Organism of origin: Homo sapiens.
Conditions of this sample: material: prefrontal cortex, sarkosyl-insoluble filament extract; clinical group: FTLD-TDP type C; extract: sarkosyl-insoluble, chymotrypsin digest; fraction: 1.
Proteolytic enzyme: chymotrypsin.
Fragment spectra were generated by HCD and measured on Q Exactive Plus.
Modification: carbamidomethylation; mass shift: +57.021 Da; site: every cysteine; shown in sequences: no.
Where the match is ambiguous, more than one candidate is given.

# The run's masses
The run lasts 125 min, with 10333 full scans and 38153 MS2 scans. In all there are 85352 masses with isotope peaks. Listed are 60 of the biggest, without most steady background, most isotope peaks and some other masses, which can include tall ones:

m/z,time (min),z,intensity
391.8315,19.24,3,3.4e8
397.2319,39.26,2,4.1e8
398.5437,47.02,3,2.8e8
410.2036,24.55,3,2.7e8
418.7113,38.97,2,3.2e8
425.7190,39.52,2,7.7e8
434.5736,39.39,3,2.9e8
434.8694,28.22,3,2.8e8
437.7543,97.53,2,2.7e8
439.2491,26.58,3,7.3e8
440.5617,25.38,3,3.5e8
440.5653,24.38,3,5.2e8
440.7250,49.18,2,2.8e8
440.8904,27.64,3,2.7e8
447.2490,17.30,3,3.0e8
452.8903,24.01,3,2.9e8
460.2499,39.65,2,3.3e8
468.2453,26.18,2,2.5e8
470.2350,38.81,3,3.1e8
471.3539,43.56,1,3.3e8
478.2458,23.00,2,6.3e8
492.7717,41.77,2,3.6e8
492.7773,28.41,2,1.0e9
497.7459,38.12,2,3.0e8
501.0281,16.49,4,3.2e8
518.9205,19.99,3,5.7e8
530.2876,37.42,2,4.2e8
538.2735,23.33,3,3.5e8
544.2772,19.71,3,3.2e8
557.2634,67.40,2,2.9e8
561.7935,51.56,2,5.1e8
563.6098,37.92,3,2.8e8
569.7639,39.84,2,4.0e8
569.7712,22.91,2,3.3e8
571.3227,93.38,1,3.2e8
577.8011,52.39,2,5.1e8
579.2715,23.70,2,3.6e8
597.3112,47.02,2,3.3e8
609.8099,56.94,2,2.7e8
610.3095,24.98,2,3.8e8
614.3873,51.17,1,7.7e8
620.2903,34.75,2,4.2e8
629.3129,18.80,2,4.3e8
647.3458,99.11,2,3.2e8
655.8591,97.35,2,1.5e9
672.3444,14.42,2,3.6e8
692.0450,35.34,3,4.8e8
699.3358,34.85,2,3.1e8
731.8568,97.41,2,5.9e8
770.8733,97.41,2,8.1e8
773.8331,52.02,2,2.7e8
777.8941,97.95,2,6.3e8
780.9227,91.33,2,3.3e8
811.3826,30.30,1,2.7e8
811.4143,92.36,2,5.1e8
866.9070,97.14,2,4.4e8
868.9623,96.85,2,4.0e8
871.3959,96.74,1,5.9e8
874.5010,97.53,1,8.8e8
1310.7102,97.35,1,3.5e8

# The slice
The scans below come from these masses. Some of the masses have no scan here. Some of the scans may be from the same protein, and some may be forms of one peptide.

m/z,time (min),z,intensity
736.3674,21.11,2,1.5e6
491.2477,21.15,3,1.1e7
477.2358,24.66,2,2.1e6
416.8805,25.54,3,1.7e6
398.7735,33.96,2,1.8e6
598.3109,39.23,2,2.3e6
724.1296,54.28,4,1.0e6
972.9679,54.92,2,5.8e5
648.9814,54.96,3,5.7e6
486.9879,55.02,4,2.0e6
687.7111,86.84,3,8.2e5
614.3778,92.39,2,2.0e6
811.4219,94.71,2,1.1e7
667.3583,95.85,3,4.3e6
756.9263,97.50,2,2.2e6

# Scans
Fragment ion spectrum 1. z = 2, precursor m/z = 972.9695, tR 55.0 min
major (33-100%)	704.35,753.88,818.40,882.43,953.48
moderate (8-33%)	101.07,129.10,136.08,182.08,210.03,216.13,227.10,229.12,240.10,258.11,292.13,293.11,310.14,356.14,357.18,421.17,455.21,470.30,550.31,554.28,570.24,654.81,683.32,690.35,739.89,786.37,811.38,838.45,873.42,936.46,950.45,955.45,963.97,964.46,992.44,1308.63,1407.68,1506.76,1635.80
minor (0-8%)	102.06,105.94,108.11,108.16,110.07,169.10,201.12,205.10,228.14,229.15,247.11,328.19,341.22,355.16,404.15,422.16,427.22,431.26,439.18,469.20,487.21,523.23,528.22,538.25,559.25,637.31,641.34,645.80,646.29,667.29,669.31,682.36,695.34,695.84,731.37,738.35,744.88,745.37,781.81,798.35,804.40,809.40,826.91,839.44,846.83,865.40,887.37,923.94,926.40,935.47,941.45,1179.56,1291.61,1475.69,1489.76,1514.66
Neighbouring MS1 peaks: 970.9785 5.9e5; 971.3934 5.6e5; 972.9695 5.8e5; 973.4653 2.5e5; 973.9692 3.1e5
Fragment annotation:
* 182.08 = y1
* 310.14 = y2
* 439.18 = y3
* 538.25 = y4
* 637.31 = y5
* 865.40 = y15(2+)
* 216.13 = b2
* 431.26 = b4
* 682.36 = b6
* 838.45 = b8
* 953.48 = b9
* 1308.63 = b12
* 654.81 = b12(2+)
* 1407.68 = b13
* 704.35 = b13(2+)
* 1506.76 = b14
* 753.88 = b14(2+)
* 1635.80 = b15
* 818.40 = b15(2+)
* 882.43 = b16(2+)
* 292.13 = y2-18
* 293.11 = y2-17
* 421.17 = y3-18
* 422.16 = y3-17
* 550.31 = b5-18
* 935.47 = b9-18
* 936.46 = b9-17
* 645.80 = b12-18(2+)
* 695.34 = b13-18(2+)
* 695.84 = b13-17(2+)
* 744.88 = b14-18(2+)
* 745.37 = b14-17(2+)
* 809.40 = b15-18(2+)
* 873.42 = b16-18(2+)
* 963.97 = prec-18(2+)
* 201.12 = internal EV-28
* 227.10 = internal PE
* 229.12 = internal EV
* 240.10 = internal EQ-18
* 258.11 = internal EQ
* 328.19 = internal EVV
* 356.14 = internal PEE
* 357.18 = internal VEQ
* 455.21 = internal PEEV
* 554.28 = internal PEEVV
* 683.32 = internal PEEVVE
* 101.07 = immonium Q
* 102.06 = immonium E
* 110.07 = immonium H
* 136.08 = immonium Y
* 964.46 = prec-18(2+) isotope
Sequence: SKSKHNGVDPEEVVEQY, 99%
From: Leucine--tRNA ligase, mitochondrial (LARS2, Q15031)

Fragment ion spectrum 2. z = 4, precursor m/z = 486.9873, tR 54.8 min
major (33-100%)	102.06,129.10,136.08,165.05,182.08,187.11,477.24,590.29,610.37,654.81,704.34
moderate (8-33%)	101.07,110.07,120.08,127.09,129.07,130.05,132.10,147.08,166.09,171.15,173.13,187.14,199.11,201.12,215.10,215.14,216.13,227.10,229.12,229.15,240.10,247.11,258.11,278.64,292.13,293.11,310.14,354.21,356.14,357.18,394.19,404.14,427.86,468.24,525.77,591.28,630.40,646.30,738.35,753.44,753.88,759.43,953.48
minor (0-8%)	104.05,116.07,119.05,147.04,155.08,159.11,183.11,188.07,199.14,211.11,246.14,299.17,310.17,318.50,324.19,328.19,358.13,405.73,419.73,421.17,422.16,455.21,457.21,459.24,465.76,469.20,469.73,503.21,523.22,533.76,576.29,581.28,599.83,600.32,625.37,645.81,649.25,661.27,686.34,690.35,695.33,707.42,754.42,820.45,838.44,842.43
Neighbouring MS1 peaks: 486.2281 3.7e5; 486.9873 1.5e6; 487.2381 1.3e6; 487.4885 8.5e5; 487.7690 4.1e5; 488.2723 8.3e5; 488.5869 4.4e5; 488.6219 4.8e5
The same neutral mass as scan 1, in a different charge state and at about the same time. Shared peaks include that scan's b2, b8, b9, b12(2+), b13(2+), b14(2+), y1 and y2.
Fragment annotation:
* 182.08 = y1
* 310.14 = y2
* 216.13 = b2
* 838.44 = b8
* 419.73 = b8(2+)
* 953.48 = b9
* 477.24 = b9(2+)
* 318.50 = b9(3+)
* 525.77 = b10(2+)
* 590.29 = b11(2+)
* 654.81 = b12(2+)
* 704.34 = b13(2+)
* 753.88 = b14(2+)
* 292.13 = y2-18
* 293.11 = y2-17
* 421.17 = y3-18
* 422.16 = y3-17
* 199.11 = b2-17
* 820.45 = b8-18
* 468.24 = b9-18(2+)
* 645.81 = b12-18(2+)
* 646.30 = b12-17(2+)
* 695.33 = b13-18(2+)
* 310.17 = internal EVV-18
* 328.19 = internal EVV
* 356.14 = internal PEE
* 357.18 = internal VEQ
* 455.21 = internal PEEV
* 101.07 = immonium Q
* 102.06 = immonium E
* 110.07 = immonium H
* 136.08 = immonium Y
Sequence: SKSKHNGVDPEEVVEQY, 99%
From: Leucine--tRNA ligase, mitochondrial (LARS2, Q15031)

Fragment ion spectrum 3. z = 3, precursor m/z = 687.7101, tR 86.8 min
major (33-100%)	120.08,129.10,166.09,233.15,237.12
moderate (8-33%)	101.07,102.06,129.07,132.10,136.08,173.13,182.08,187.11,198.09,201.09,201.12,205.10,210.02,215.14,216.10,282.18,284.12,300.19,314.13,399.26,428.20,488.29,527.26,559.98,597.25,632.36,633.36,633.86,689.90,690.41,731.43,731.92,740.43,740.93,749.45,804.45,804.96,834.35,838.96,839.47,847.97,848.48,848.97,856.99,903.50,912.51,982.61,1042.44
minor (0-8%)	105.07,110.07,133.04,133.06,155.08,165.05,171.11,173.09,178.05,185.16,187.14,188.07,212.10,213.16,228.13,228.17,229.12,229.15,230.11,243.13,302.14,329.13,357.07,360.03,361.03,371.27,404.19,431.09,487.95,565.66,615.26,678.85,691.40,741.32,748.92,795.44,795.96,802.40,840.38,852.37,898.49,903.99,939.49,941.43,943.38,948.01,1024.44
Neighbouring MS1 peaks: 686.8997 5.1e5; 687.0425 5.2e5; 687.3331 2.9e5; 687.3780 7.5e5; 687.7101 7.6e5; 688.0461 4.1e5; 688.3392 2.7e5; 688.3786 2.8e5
Fragment annotation:
* 166.09 = y1
* 237.12 = y2
* 187.11 = b2
* 300.19 = b3
* 399.26 = b4
* 982.61 = b9
* 633.36 = b12(2+)
* 689.90 = b13(2+)
* 740.43 = b14(2+)
* 804.45 = b15(2+)
* 847.97 = b16(2+)
* 282.18 = b3-18
* 731.43 = b14-18(2+)
* 731.92 = b14-17(2+)
* 838.96 = b16-18(2+)
* 839.47 = b16-17(2+)
* 903.50 = b17-17(2+)
* 371.27 = a4
* 284.12 = internal PGE
* 101.07 = immonium Q
* 102.06 = immonium E
* 120.08 = immonium F
* 633.86 = b12(2+) isotope
* 690.41 = b13(2+) isotope
* 740.93 = b14(2+) isotope
* 804.96 = b15(2+) isotope
* 848.48 = b16(2+) isotope
Sequence: VSLVKDLARPGEITQSQAF isolated at M+2, 50%; VSLVKDLARPGEITQSQ(+0.98)AF isolated at M+1, 40%; VSLVKDLARPGEITQ(+0.98)SQAF isolated at M+1, 5%
Either deamidation, or the instrument picked a heavier isotope.
From: Vacuolar protein sorting-associated protein 26B (VPS26B, Q4G0F5)

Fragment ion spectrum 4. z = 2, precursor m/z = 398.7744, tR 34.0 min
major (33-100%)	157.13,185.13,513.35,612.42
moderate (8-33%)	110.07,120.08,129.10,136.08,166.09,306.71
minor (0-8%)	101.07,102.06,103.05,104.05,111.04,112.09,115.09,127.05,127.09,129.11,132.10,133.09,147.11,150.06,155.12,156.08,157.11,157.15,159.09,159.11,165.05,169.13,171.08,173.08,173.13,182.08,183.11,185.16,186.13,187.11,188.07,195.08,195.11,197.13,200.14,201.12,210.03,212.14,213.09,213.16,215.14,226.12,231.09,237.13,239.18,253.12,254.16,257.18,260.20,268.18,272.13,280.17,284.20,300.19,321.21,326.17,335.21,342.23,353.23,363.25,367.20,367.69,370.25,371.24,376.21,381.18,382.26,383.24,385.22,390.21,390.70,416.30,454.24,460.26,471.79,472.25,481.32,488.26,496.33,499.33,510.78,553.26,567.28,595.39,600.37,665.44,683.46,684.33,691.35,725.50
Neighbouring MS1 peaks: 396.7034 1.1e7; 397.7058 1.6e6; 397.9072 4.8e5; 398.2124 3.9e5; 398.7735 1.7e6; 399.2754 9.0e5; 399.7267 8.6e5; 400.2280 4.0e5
Fragment annotation:
* 132.10 = y1
* 260.20 = y2
* 416.30 = y3
* 513.35 = y4
* 257.18 = y4(2+)
* 612.42 = y5
* 306.71 = y5(2+)
* 725.50 = y6
* 363.25 = y6(2+)
* 185.13 = b2
* 284.20 = b3
* 665.44 = b6
* 496.33 = y4-17
* 595.39 = y5-17
* 157.13 = a2
* 169.13 = internal VP-28
* 185.16 = internal LV-28
* 197.13 = internal VP
* 213.16 = internal LV
* 254.16 = internal PR
* 353.23 = internal VPR
* 382.26 = internal PRK
* 481.32 = internal VPRK
* 112.09 = immonium R-17
* 129.11 = immonium R
Sequence: ALVPRKL, 99%
From: Leucine--tRNA ligase, mitochondrial (LARS2, Q15031)

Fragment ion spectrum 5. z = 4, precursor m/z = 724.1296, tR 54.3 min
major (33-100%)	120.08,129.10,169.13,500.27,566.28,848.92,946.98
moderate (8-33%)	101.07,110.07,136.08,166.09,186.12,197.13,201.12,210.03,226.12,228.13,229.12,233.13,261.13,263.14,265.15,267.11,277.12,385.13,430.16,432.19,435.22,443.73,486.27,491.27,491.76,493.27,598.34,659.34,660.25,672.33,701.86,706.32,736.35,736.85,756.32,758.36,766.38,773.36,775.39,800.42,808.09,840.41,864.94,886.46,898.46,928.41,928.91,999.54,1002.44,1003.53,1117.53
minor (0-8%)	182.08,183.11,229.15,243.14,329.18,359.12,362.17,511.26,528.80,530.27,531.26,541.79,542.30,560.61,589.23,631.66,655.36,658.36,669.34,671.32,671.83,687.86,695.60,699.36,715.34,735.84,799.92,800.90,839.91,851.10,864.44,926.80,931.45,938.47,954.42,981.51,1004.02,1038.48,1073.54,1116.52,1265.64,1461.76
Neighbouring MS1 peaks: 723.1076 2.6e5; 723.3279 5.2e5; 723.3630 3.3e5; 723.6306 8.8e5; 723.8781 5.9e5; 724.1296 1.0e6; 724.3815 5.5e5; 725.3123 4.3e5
Fragment annotation:
* 166.09 = y1
* 432.19 = y3
* 531.26 = y4
* 659.34 = y5
* 672.33 = y11(2+)
* 848.92 = y14(2+)
* 566.28 = y14(3+)
* 898.46 = y15(2+)
* 946.98 = y16(2+)
* 631.66 = y16(3+)
* 1003.53 = y17(2+)
* 926.80 = y24(3+)
* 228.13 = b2
* 758.36 = b7
* 886.46 = b8
* 443.73 = b8(2+)
* 999.54 = b9
* 500.27 = b9(2+)
* 598.34 = b11(2+)
* 277.12 = y2-18
* 839.91 = y14-18(2+)
* 840.41 = y14-17(2+)
* 938.47 = y16-17(2+)
* 435.22 = b8-17(2+)
* 491.27 = b9-18(2+)
* 491.76 = b9-17(2+)
* 169.13 = internal PV-28
* 186.12 = internal GK
* 197.13 = internal PV
* 226.12 = internal PQ
* 243.14 = internal NK
* 267.11 = internal HE
* 359.12 = internal DQD
* 101.07 = immonium Q
* 110.07 = immonium H
* 120.08 = immonium F
Sequence: INNKACGKIPVPQQVARDQDKVHEF isolated at M+2, 99%
From: Leucine--tRNA ligase, mitochondrial (LARS2, Q15031)

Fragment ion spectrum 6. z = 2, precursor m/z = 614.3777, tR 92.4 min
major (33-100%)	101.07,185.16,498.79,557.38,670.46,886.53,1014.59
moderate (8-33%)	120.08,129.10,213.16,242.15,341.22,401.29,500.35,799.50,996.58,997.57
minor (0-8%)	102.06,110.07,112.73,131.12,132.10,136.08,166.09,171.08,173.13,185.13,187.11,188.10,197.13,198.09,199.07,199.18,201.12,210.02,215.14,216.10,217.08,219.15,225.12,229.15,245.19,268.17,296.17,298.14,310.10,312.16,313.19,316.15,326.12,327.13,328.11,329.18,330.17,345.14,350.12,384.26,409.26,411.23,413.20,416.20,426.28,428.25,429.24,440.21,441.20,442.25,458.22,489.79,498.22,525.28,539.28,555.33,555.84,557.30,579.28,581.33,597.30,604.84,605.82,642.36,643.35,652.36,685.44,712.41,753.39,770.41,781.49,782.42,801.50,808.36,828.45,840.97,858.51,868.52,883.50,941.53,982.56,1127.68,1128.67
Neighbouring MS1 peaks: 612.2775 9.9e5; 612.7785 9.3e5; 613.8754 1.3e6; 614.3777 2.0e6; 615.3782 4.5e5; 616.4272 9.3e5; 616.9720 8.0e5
Fragment annotation:
* 132.10 = y1
* 245.19 = y2
* 401.29 = y3
* 500.35 = y4
* 557.38 = y5
* 670.46 = y6
* 799.50 = y7
* 886.53 = y8
* 1014.59 = y9
* 1127.68 = y10
* 213.16 = b2
* 341.22 = b3
* 428.25 = b4
* 557.30 = b5
* 384.26 = y3-17
* 781.49 = y7-18
* 868.52 = y8-18
* 996.58 = y9-18
* 997.57 = y9-17
* 498.79 = y9-18(2+)
* 539.28 = b5-18
* 185.16 = a2
* 188.10 = internal QS-28
* 198.09 = internal QS-18
* 199.07 = internal SE-18
* 216.10 = internal QS
* 217.08 = internal SE
* 242.15 = internal LQ
* 312.16 = internal SEL-18
* 327.13 = internal QSE-18
* 330.17 = internal SEL
* 345.14 = internal QSE
* 426.28 = internal LGVR
* 458.22 = internal LQSE
* 101.07 = immonium Q
* 102.06 = immonium E
Sequence: VLQSELGVRLL isolated at M+1, 99%
From: Leucine--tRNA ligase, mitochondrial (LARS2, Q15031)

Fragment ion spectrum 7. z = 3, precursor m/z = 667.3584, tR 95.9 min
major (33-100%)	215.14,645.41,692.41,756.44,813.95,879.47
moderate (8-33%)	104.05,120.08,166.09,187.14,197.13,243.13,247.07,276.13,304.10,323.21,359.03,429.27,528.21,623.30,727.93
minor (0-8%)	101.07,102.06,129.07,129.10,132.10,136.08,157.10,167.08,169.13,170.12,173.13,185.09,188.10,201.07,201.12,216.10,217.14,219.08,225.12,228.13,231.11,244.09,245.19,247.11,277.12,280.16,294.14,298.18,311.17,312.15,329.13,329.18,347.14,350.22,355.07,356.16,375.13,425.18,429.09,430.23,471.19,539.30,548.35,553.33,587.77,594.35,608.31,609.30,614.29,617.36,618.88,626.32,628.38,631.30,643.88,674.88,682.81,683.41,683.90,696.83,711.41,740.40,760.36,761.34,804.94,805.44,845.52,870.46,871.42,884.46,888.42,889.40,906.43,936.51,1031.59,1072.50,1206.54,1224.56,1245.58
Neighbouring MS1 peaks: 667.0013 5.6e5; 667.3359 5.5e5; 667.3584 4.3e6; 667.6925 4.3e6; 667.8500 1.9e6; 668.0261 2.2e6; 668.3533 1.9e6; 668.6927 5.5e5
Fragment annotation:
* 166.09 = y1
* 548.35 = y4
* 645.41 = y5
* 323.21 = y5(2+)
* 845.52 = y7
* 1031.59 = y9
* 594.35 = y10(2+)
* 643.88 = y11(2+)
* 692.41 = y12(2+)
* 727.93 = y13(2+)
* 756.44 = y14(2+)
* 813.95 = y15(2+)
* 879.47 = y16(2+)
* 243.13 = b2
* 628.38 = y5-17
* 683.41 = y12-18(2+)
* 683.90 = y12-17(2+)
* 804.94 = y15-18(2+)
* 805.44 = y15-17(2+)
* 870.46 = y16-18(2+)
* 225.12 = b2-18
* 356.16 = b3-18
* 471.19 = b4-18
* 528.21 = b5-18
* 1224.56 = b12-18
* 102.06 = a1
* 215.14 = a2
* 101.07 = internal GA-28
* 129.07 = internal GA
* 169.13 = internal PV-28
* 173.13 = internal SI-28
* 197.13 = internal PV
* 201.12 = internal SI
* 219.08 = internal MD-28
* 244.09 = internal DGA
* 247.07 = internal MD
* 280.16 = internal SIP-18
* 298.18 = internal SIP
* 304.10 = internal MDG
* 375.13 = internal MDGA
* 626.32 = internal PVRGES
* 104.05 = immonium M
* 120.08 = immonium F
Sequence: EIMDGAPVRGESIPIRLF, 99%
From: Vacuolar protein sorting-associated protein 26B (VPS26B, Q4G0F5)

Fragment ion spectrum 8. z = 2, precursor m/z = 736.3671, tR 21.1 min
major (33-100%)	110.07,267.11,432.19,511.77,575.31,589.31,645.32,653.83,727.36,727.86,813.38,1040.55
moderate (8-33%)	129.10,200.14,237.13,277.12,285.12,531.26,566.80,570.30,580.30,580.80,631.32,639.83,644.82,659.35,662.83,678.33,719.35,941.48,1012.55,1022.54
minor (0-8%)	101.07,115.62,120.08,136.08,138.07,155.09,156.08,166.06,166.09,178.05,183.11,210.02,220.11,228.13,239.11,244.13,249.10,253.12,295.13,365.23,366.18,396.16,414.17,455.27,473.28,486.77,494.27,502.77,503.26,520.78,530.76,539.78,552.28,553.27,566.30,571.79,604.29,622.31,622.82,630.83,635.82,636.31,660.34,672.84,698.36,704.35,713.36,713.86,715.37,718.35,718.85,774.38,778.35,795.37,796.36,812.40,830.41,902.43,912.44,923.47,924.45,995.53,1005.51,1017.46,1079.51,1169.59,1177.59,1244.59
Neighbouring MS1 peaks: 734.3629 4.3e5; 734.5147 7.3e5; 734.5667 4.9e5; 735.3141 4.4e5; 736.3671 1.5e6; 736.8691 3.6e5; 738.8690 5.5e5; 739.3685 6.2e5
Fragment annotation:
* 166.09 = y1
* 295.13 = y2
* 432.19 = y3
* 531.26 = y4
* 659.35 = y5
* 774.38 = y6
* 902.43 = y7
* 1017.46 = y8
* 1244.59 = y10
* 228.13 = b2
* 455.27 = b4
* 570.30 = b5
* 698.36 = b6
* 813.38 = b7
* 941.48 = b8
* 1040.55 = b9
* 520.78 = b9(2+)
* 589.31 = b10(2+)
* 653.83 = b11(2+)
* 277.12 = y2-18
* 414.17 = y3-18
* 553.27 = b5-17
* 795.37 = b7-18
* 796.36 = b7-17
* 923.47 = b8-18
* 924.45 = b8-17
* 1022.54 = b9-18
* 511.77 = b9-18(2+)
* 580.30 = b10-18(2+)
* 580.80 = b10-17(2+)
* 644.82 = b11-18(2+)
* 101.07 = a1
* 200.14 = a2
* 1012.55 = a9
* 727.36 = prec-18(2+)
* 727.86 = prec-17(2+)
* 237.13 = internal VH
* 239.11 = internal HE-28
* 244.13 = internal DK
* 249.10 = internal HE-18
* 267.11 = internal HE
* 365.23 = internal KVH
* 366.18 = internal VHE
* 494.27 = internal KVHE
* 110.07 = immonium H
* 120.08 = immonium F
* 645.32 = b11-18(2+) isotope
Sequence: QVARDQDKVHEF, 99%
From: Leucine--tRNA ligase, mitochondrial (LARS2, Q15031)

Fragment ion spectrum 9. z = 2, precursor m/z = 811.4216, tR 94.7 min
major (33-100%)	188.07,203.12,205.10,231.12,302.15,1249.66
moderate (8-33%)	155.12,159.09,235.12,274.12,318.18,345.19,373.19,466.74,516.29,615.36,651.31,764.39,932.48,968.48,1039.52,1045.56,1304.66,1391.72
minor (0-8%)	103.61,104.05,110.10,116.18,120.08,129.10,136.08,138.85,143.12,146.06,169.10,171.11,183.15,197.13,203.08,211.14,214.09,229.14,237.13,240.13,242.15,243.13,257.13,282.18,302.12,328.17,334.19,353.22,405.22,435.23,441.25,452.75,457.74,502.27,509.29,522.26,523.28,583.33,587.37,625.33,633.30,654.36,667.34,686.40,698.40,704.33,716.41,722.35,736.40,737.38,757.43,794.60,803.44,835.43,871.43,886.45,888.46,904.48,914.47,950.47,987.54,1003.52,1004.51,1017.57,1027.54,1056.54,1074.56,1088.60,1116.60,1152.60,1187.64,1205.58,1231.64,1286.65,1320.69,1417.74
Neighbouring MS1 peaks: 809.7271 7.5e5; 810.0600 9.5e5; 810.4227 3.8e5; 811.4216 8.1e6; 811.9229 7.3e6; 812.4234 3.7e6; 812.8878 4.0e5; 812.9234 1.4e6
Fragment annotation:
* 205.10 = y1
* 318.18 = y2
* 871.43 = y7
* 968.48 = y8
* 1039.52 = y9
* 1152.60 = y10
* 1249.66 = y11
* 625.33 = y11(2+)
* 1320.69 = y12
* 1391.72 = y13
* 231.12 = b2
* 302.15 = b3
* 373.19 = b4
* 583.33 = b6
* 654.36 = b7
* 888.46 = b9
* 987.54 = b10
* 1304.66 = b13
* 1417.74 = b14
* 950.47 = y8-18
* 1231.64 = y11-18
* 1286.65 = b13-18
* 203.12 = a2
* 345.19 = a4
* 169.10 = internal AP
* 183.15 = internal PL-28
* 203.08 = internal MA
* 211.14 = internal PL
* 235.12 = internal PH
* 237.13 = internal HV
* 240.13 = internal AAP
* 243.13 = internal EI
* 274.12 = internal MAA
* 282.18 = internal APL
* 334.19 = internal PHV
* 353.22 = internal AAPL
* 405.22 = internal APHV
* 435.23 = internal PHVT
* 516.29 = internal PLAPH
* 522.26 = internal PHVTS
* 615.36 = internal PLAPHV
* 651.31 = internal PHVTSE
* 104.05 = immonium M
* 159.09 = immonium W
Sequence: VMAAPLAPHVTSEIW, 99%
From: Leucine--tRNA ligase, mitochondrial (LARS2, Q15031)

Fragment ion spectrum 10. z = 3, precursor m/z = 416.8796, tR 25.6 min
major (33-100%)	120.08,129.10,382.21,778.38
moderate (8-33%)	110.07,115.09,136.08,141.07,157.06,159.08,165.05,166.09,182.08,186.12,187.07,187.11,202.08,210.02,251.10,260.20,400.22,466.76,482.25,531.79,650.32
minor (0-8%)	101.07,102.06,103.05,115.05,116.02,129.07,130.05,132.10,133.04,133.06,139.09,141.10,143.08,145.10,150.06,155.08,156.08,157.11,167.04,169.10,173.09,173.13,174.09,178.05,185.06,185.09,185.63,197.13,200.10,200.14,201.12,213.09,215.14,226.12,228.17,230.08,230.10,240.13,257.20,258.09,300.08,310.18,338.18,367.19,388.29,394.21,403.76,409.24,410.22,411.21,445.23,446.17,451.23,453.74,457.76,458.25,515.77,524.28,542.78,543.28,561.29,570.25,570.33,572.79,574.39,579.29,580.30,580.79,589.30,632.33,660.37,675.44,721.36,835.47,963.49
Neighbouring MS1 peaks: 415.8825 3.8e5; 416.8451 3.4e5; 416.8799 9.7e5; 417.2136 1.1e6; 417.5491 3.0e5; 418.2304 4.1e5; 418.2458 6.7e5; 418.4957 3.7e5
Fragment annotation:
* 132.10 = y1
* 260.20 = y2
* 388.29 = y3
* 574.39 = y5
* 675.44 = y6
* 835.47 = y7
* 466.76 = y8(2+)
* 524.28 = y9(2+)
* 202.08 = b2
* 409.24 = y7-18(2+)
* 457.76 = y8-18(2+)
* 458.25 = y8-17(2+)
* 515.77 = y9-17(2+)
* 572.79 = y10-17(2+)
* 185.06 = b2-17
* 300.08 = b3-17
* 174.09 = a2
* 133.04 = immonium C(cam)
Sequence: SNDPCTSVKKL, 90%
From: Gamma-aminobutyric acid type B receptor subunit 2 (GABBR2, O75899)
Likely also present: ADVGKGAAQREF, charge 3, m/z 416.88; its peaks: y1 166.09, b2 187.07, y3 451.23, y4 579.29, y5 650.32, y6 721.36, y7 778.38, y9 963.49

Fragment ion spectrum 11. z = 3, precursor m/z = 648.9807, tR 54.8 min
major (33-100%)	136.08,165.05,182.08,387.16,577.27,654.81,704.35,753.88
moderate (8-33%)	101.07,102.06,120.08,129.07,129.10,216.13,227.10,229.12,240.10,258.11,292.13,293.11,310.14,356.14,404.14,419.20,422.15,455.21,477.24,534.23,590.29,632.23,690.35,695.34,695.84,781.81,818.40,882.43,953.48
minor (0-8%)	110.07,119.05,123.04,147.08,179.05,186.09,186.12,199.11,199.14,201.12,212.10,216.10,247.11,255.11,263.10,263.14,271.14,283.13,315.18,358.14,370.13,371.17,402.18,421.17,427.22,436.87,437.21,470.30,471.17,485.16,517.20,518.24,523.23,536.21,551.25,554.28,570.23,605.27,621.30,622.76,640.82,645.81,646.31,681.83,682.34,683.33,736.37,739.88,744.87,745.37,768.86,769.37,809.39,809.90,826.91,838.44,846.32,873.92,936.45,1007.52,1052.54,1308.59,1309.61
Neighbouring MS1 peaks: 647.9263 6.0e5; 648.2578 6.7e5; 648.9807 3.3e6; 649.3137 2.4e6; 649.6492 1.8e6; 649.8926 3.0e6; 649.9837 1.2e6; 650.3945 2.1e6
The same neutral mass as scan 2, in a different charge state and at about the same time. The peaks in common include that scan's b9, b9(2+), b11(2+), b12(2+), b13(2+), b14(2+), y1 and y2.
Fragment annotation:
* 182.08 = y1
* 310.14 = y2
* 577.27 = y15(3+)
* 216.13 = b2
* 838.44 = b8
* 953.48 = b9
* 477.24 = b9(2+)
* 590.29 = b11(2+)
* 654.81 = b12(2+)
* 704.35 = b13(2+)
* 753.88 = b14(2+)
* 818.40 = b15(2+)
* 882.43 = b16(2+)
* 292.13 = y2-18
* 293.11 = y2-17
* 421.17 = y3-18
* 422.15 = y3-17
* 199.11 = b2-17
* 936.45 = b9-17
* 645.81 = b12-18(2+)
* 695.34 = b13-18(2+)
* 695.84 = b13-17(2+)
* 744.87 = b14-18(2+)
* 745.37 = b14-17(2+)
* 809.39 = b15-18(2+)
* 873.92 = b16-17(2+)
* 199.14 = internal VV
* 201.12 = internal EV-28
* 227.10 = internal PE
* 229.12 = internal EV
* 240.10 = internal EQ-18
* 258.11 = internal EQ
* 271.14 = internal NGV
* 356.14 = internal PEE
* 455.21 = internal PEEV
* 471.17 = internal DPEE
* 554.28 = internal PEEVV
* 101.07 = immonium Q
* 102.06 = immonium E
* 110.07 = immonium H
* 136.08 = immonium Y
* 646.31 = b12-18(2+) isotope
* 809.90 = b15-18(2+) isotope
Sequence: SKSKHNGVDPEEVVEQY, 99%
From: Leucine--tRNA ligase, mitochondrial (LARS2, Q15031)

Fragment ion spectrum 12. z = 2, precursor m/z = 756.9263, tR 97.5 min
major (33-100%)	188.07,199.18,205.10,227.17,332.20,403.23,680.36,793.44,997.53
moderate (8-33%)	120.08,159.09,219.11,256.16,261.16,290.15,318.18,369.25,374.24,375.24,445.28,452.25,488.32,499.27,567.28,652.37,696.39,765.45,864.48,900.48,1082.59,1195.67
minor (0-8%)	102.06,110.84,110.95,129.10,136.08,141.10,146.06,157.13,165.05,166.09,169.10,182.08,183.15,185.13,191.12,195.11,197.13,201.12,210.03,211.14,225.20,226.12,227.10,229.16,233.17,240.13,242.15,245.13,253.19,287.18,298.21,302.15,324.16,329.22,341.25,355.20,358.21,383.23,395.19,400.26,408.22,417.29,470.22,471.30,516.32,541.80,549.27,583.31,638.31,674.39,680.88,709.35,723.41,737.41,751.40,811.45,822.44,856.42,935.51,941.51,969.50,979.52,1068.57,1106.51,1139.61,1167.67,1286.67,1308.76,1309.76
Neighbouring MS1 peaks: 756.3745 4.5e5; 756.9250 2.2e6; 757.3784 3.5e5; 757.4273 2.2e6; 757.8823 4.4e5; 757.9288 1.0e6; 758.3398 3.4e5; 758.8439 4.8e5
Fragment annotation:
* 205.10 = y1
* 318.18 = y2
* 674.39 = y5
* 900.48 = y7
* 997.53 = y8
* 499.27 = y8(2+)
* 1068.57 = y9
* 1139.61 = y10
* 1286.67 = y11
* 227.17 = b2
* 374.24 = b3
* 445.28 = b4
* 516.32 = b5
* 1082.59 = b10
* 541.80 = b10(2+)
* 1195.67 = b11
* 1308.76 = b12
* 979.52 = y8-18
* 199.18 = a2
* 417.29 = a4
* 488.32 = a5
* 1167.67 = a11
* 240.13 = internal AAP
* 290.15 = internal FAA
* 324.16 = internal PPE
* 332.20 = internal LFA
* 355.20 = internal PEK
* 395.19 = internal APPE
* 403.23 = internal LFAA
* 452.25 = internal PPEK
* 470.22 = internal PEKD
* 567.28 = internal PPEKD
* 583.31 = internal PEKDI
* 680.36 = internal PPEKDI
* 696.39 = internal PEKDIL
* 102.06 = immonium E
* 120.08 = immonium F
* 159.09 = immonium W
* 1309.76 = b12 isotope
Sequence: ILFAAPPEKDILW, 99%
From: Leucine--tRNA ligase, mitochondrial (LARS2, Q15031)

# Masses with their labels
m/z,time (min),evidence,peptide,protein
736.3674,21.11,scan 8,QVARDQDKVHEF,LARS2
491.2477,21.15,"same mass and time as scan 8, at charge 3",QVARDQDKVHEF,LARS2
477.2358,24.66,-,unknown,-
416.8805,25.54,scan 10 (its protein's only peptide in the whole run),SNDPCTSVKKL,GABBR2 (rests on one peptide)
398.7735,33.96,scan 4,ALVPRKL,LARS2
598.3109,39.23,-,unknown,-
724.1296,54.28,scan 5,INNKACGKIPVPQQVARDQDKVHEF isolated at M+2,LARS2
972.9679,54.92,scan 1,SKSKHNGVDPEEVVEQY,LARS2
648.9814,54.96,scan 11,SKSKHNGVDPEEVVEQY,LARS2
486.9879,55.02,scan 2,SKSKHNGVDPEEVVEQY,LARS2
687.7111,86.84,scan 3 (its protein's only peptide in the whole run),VSLVKDLARPGEITQSQAF isolated at M+2 (uncertain),VPS26B (rests on one peptide)
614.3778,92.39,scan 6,VLQSELGVRLL isolated at M+1,LARS2
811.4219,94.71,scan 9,VMAAPLAPHVTSEIW,LARS2
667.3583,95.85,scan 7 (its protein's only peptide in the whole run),EIMDGAPVRGESIPIRLF,VPS26B (rests on one peptide)
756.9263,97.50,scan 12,ILFAAPPEKDILW,LARS2

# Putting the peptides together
- Scans 1, 2, 4, 5, 6, 8, 9, 11 and 12: 7 peptides of Leucine--tRNA ligase, mitochondrial (LARS2, Q15031). These scans cover residues 641-657, 666-678, 786-800, 804-810 and 845-880 of its 903 residues.
- Scans 3 and 7: 2 peptides of Vacuolar protein sorting-associated protein 26B (VPS26B, Q4G0F5). These scans cover residues 87-105 and 232-249 of its 336 residues.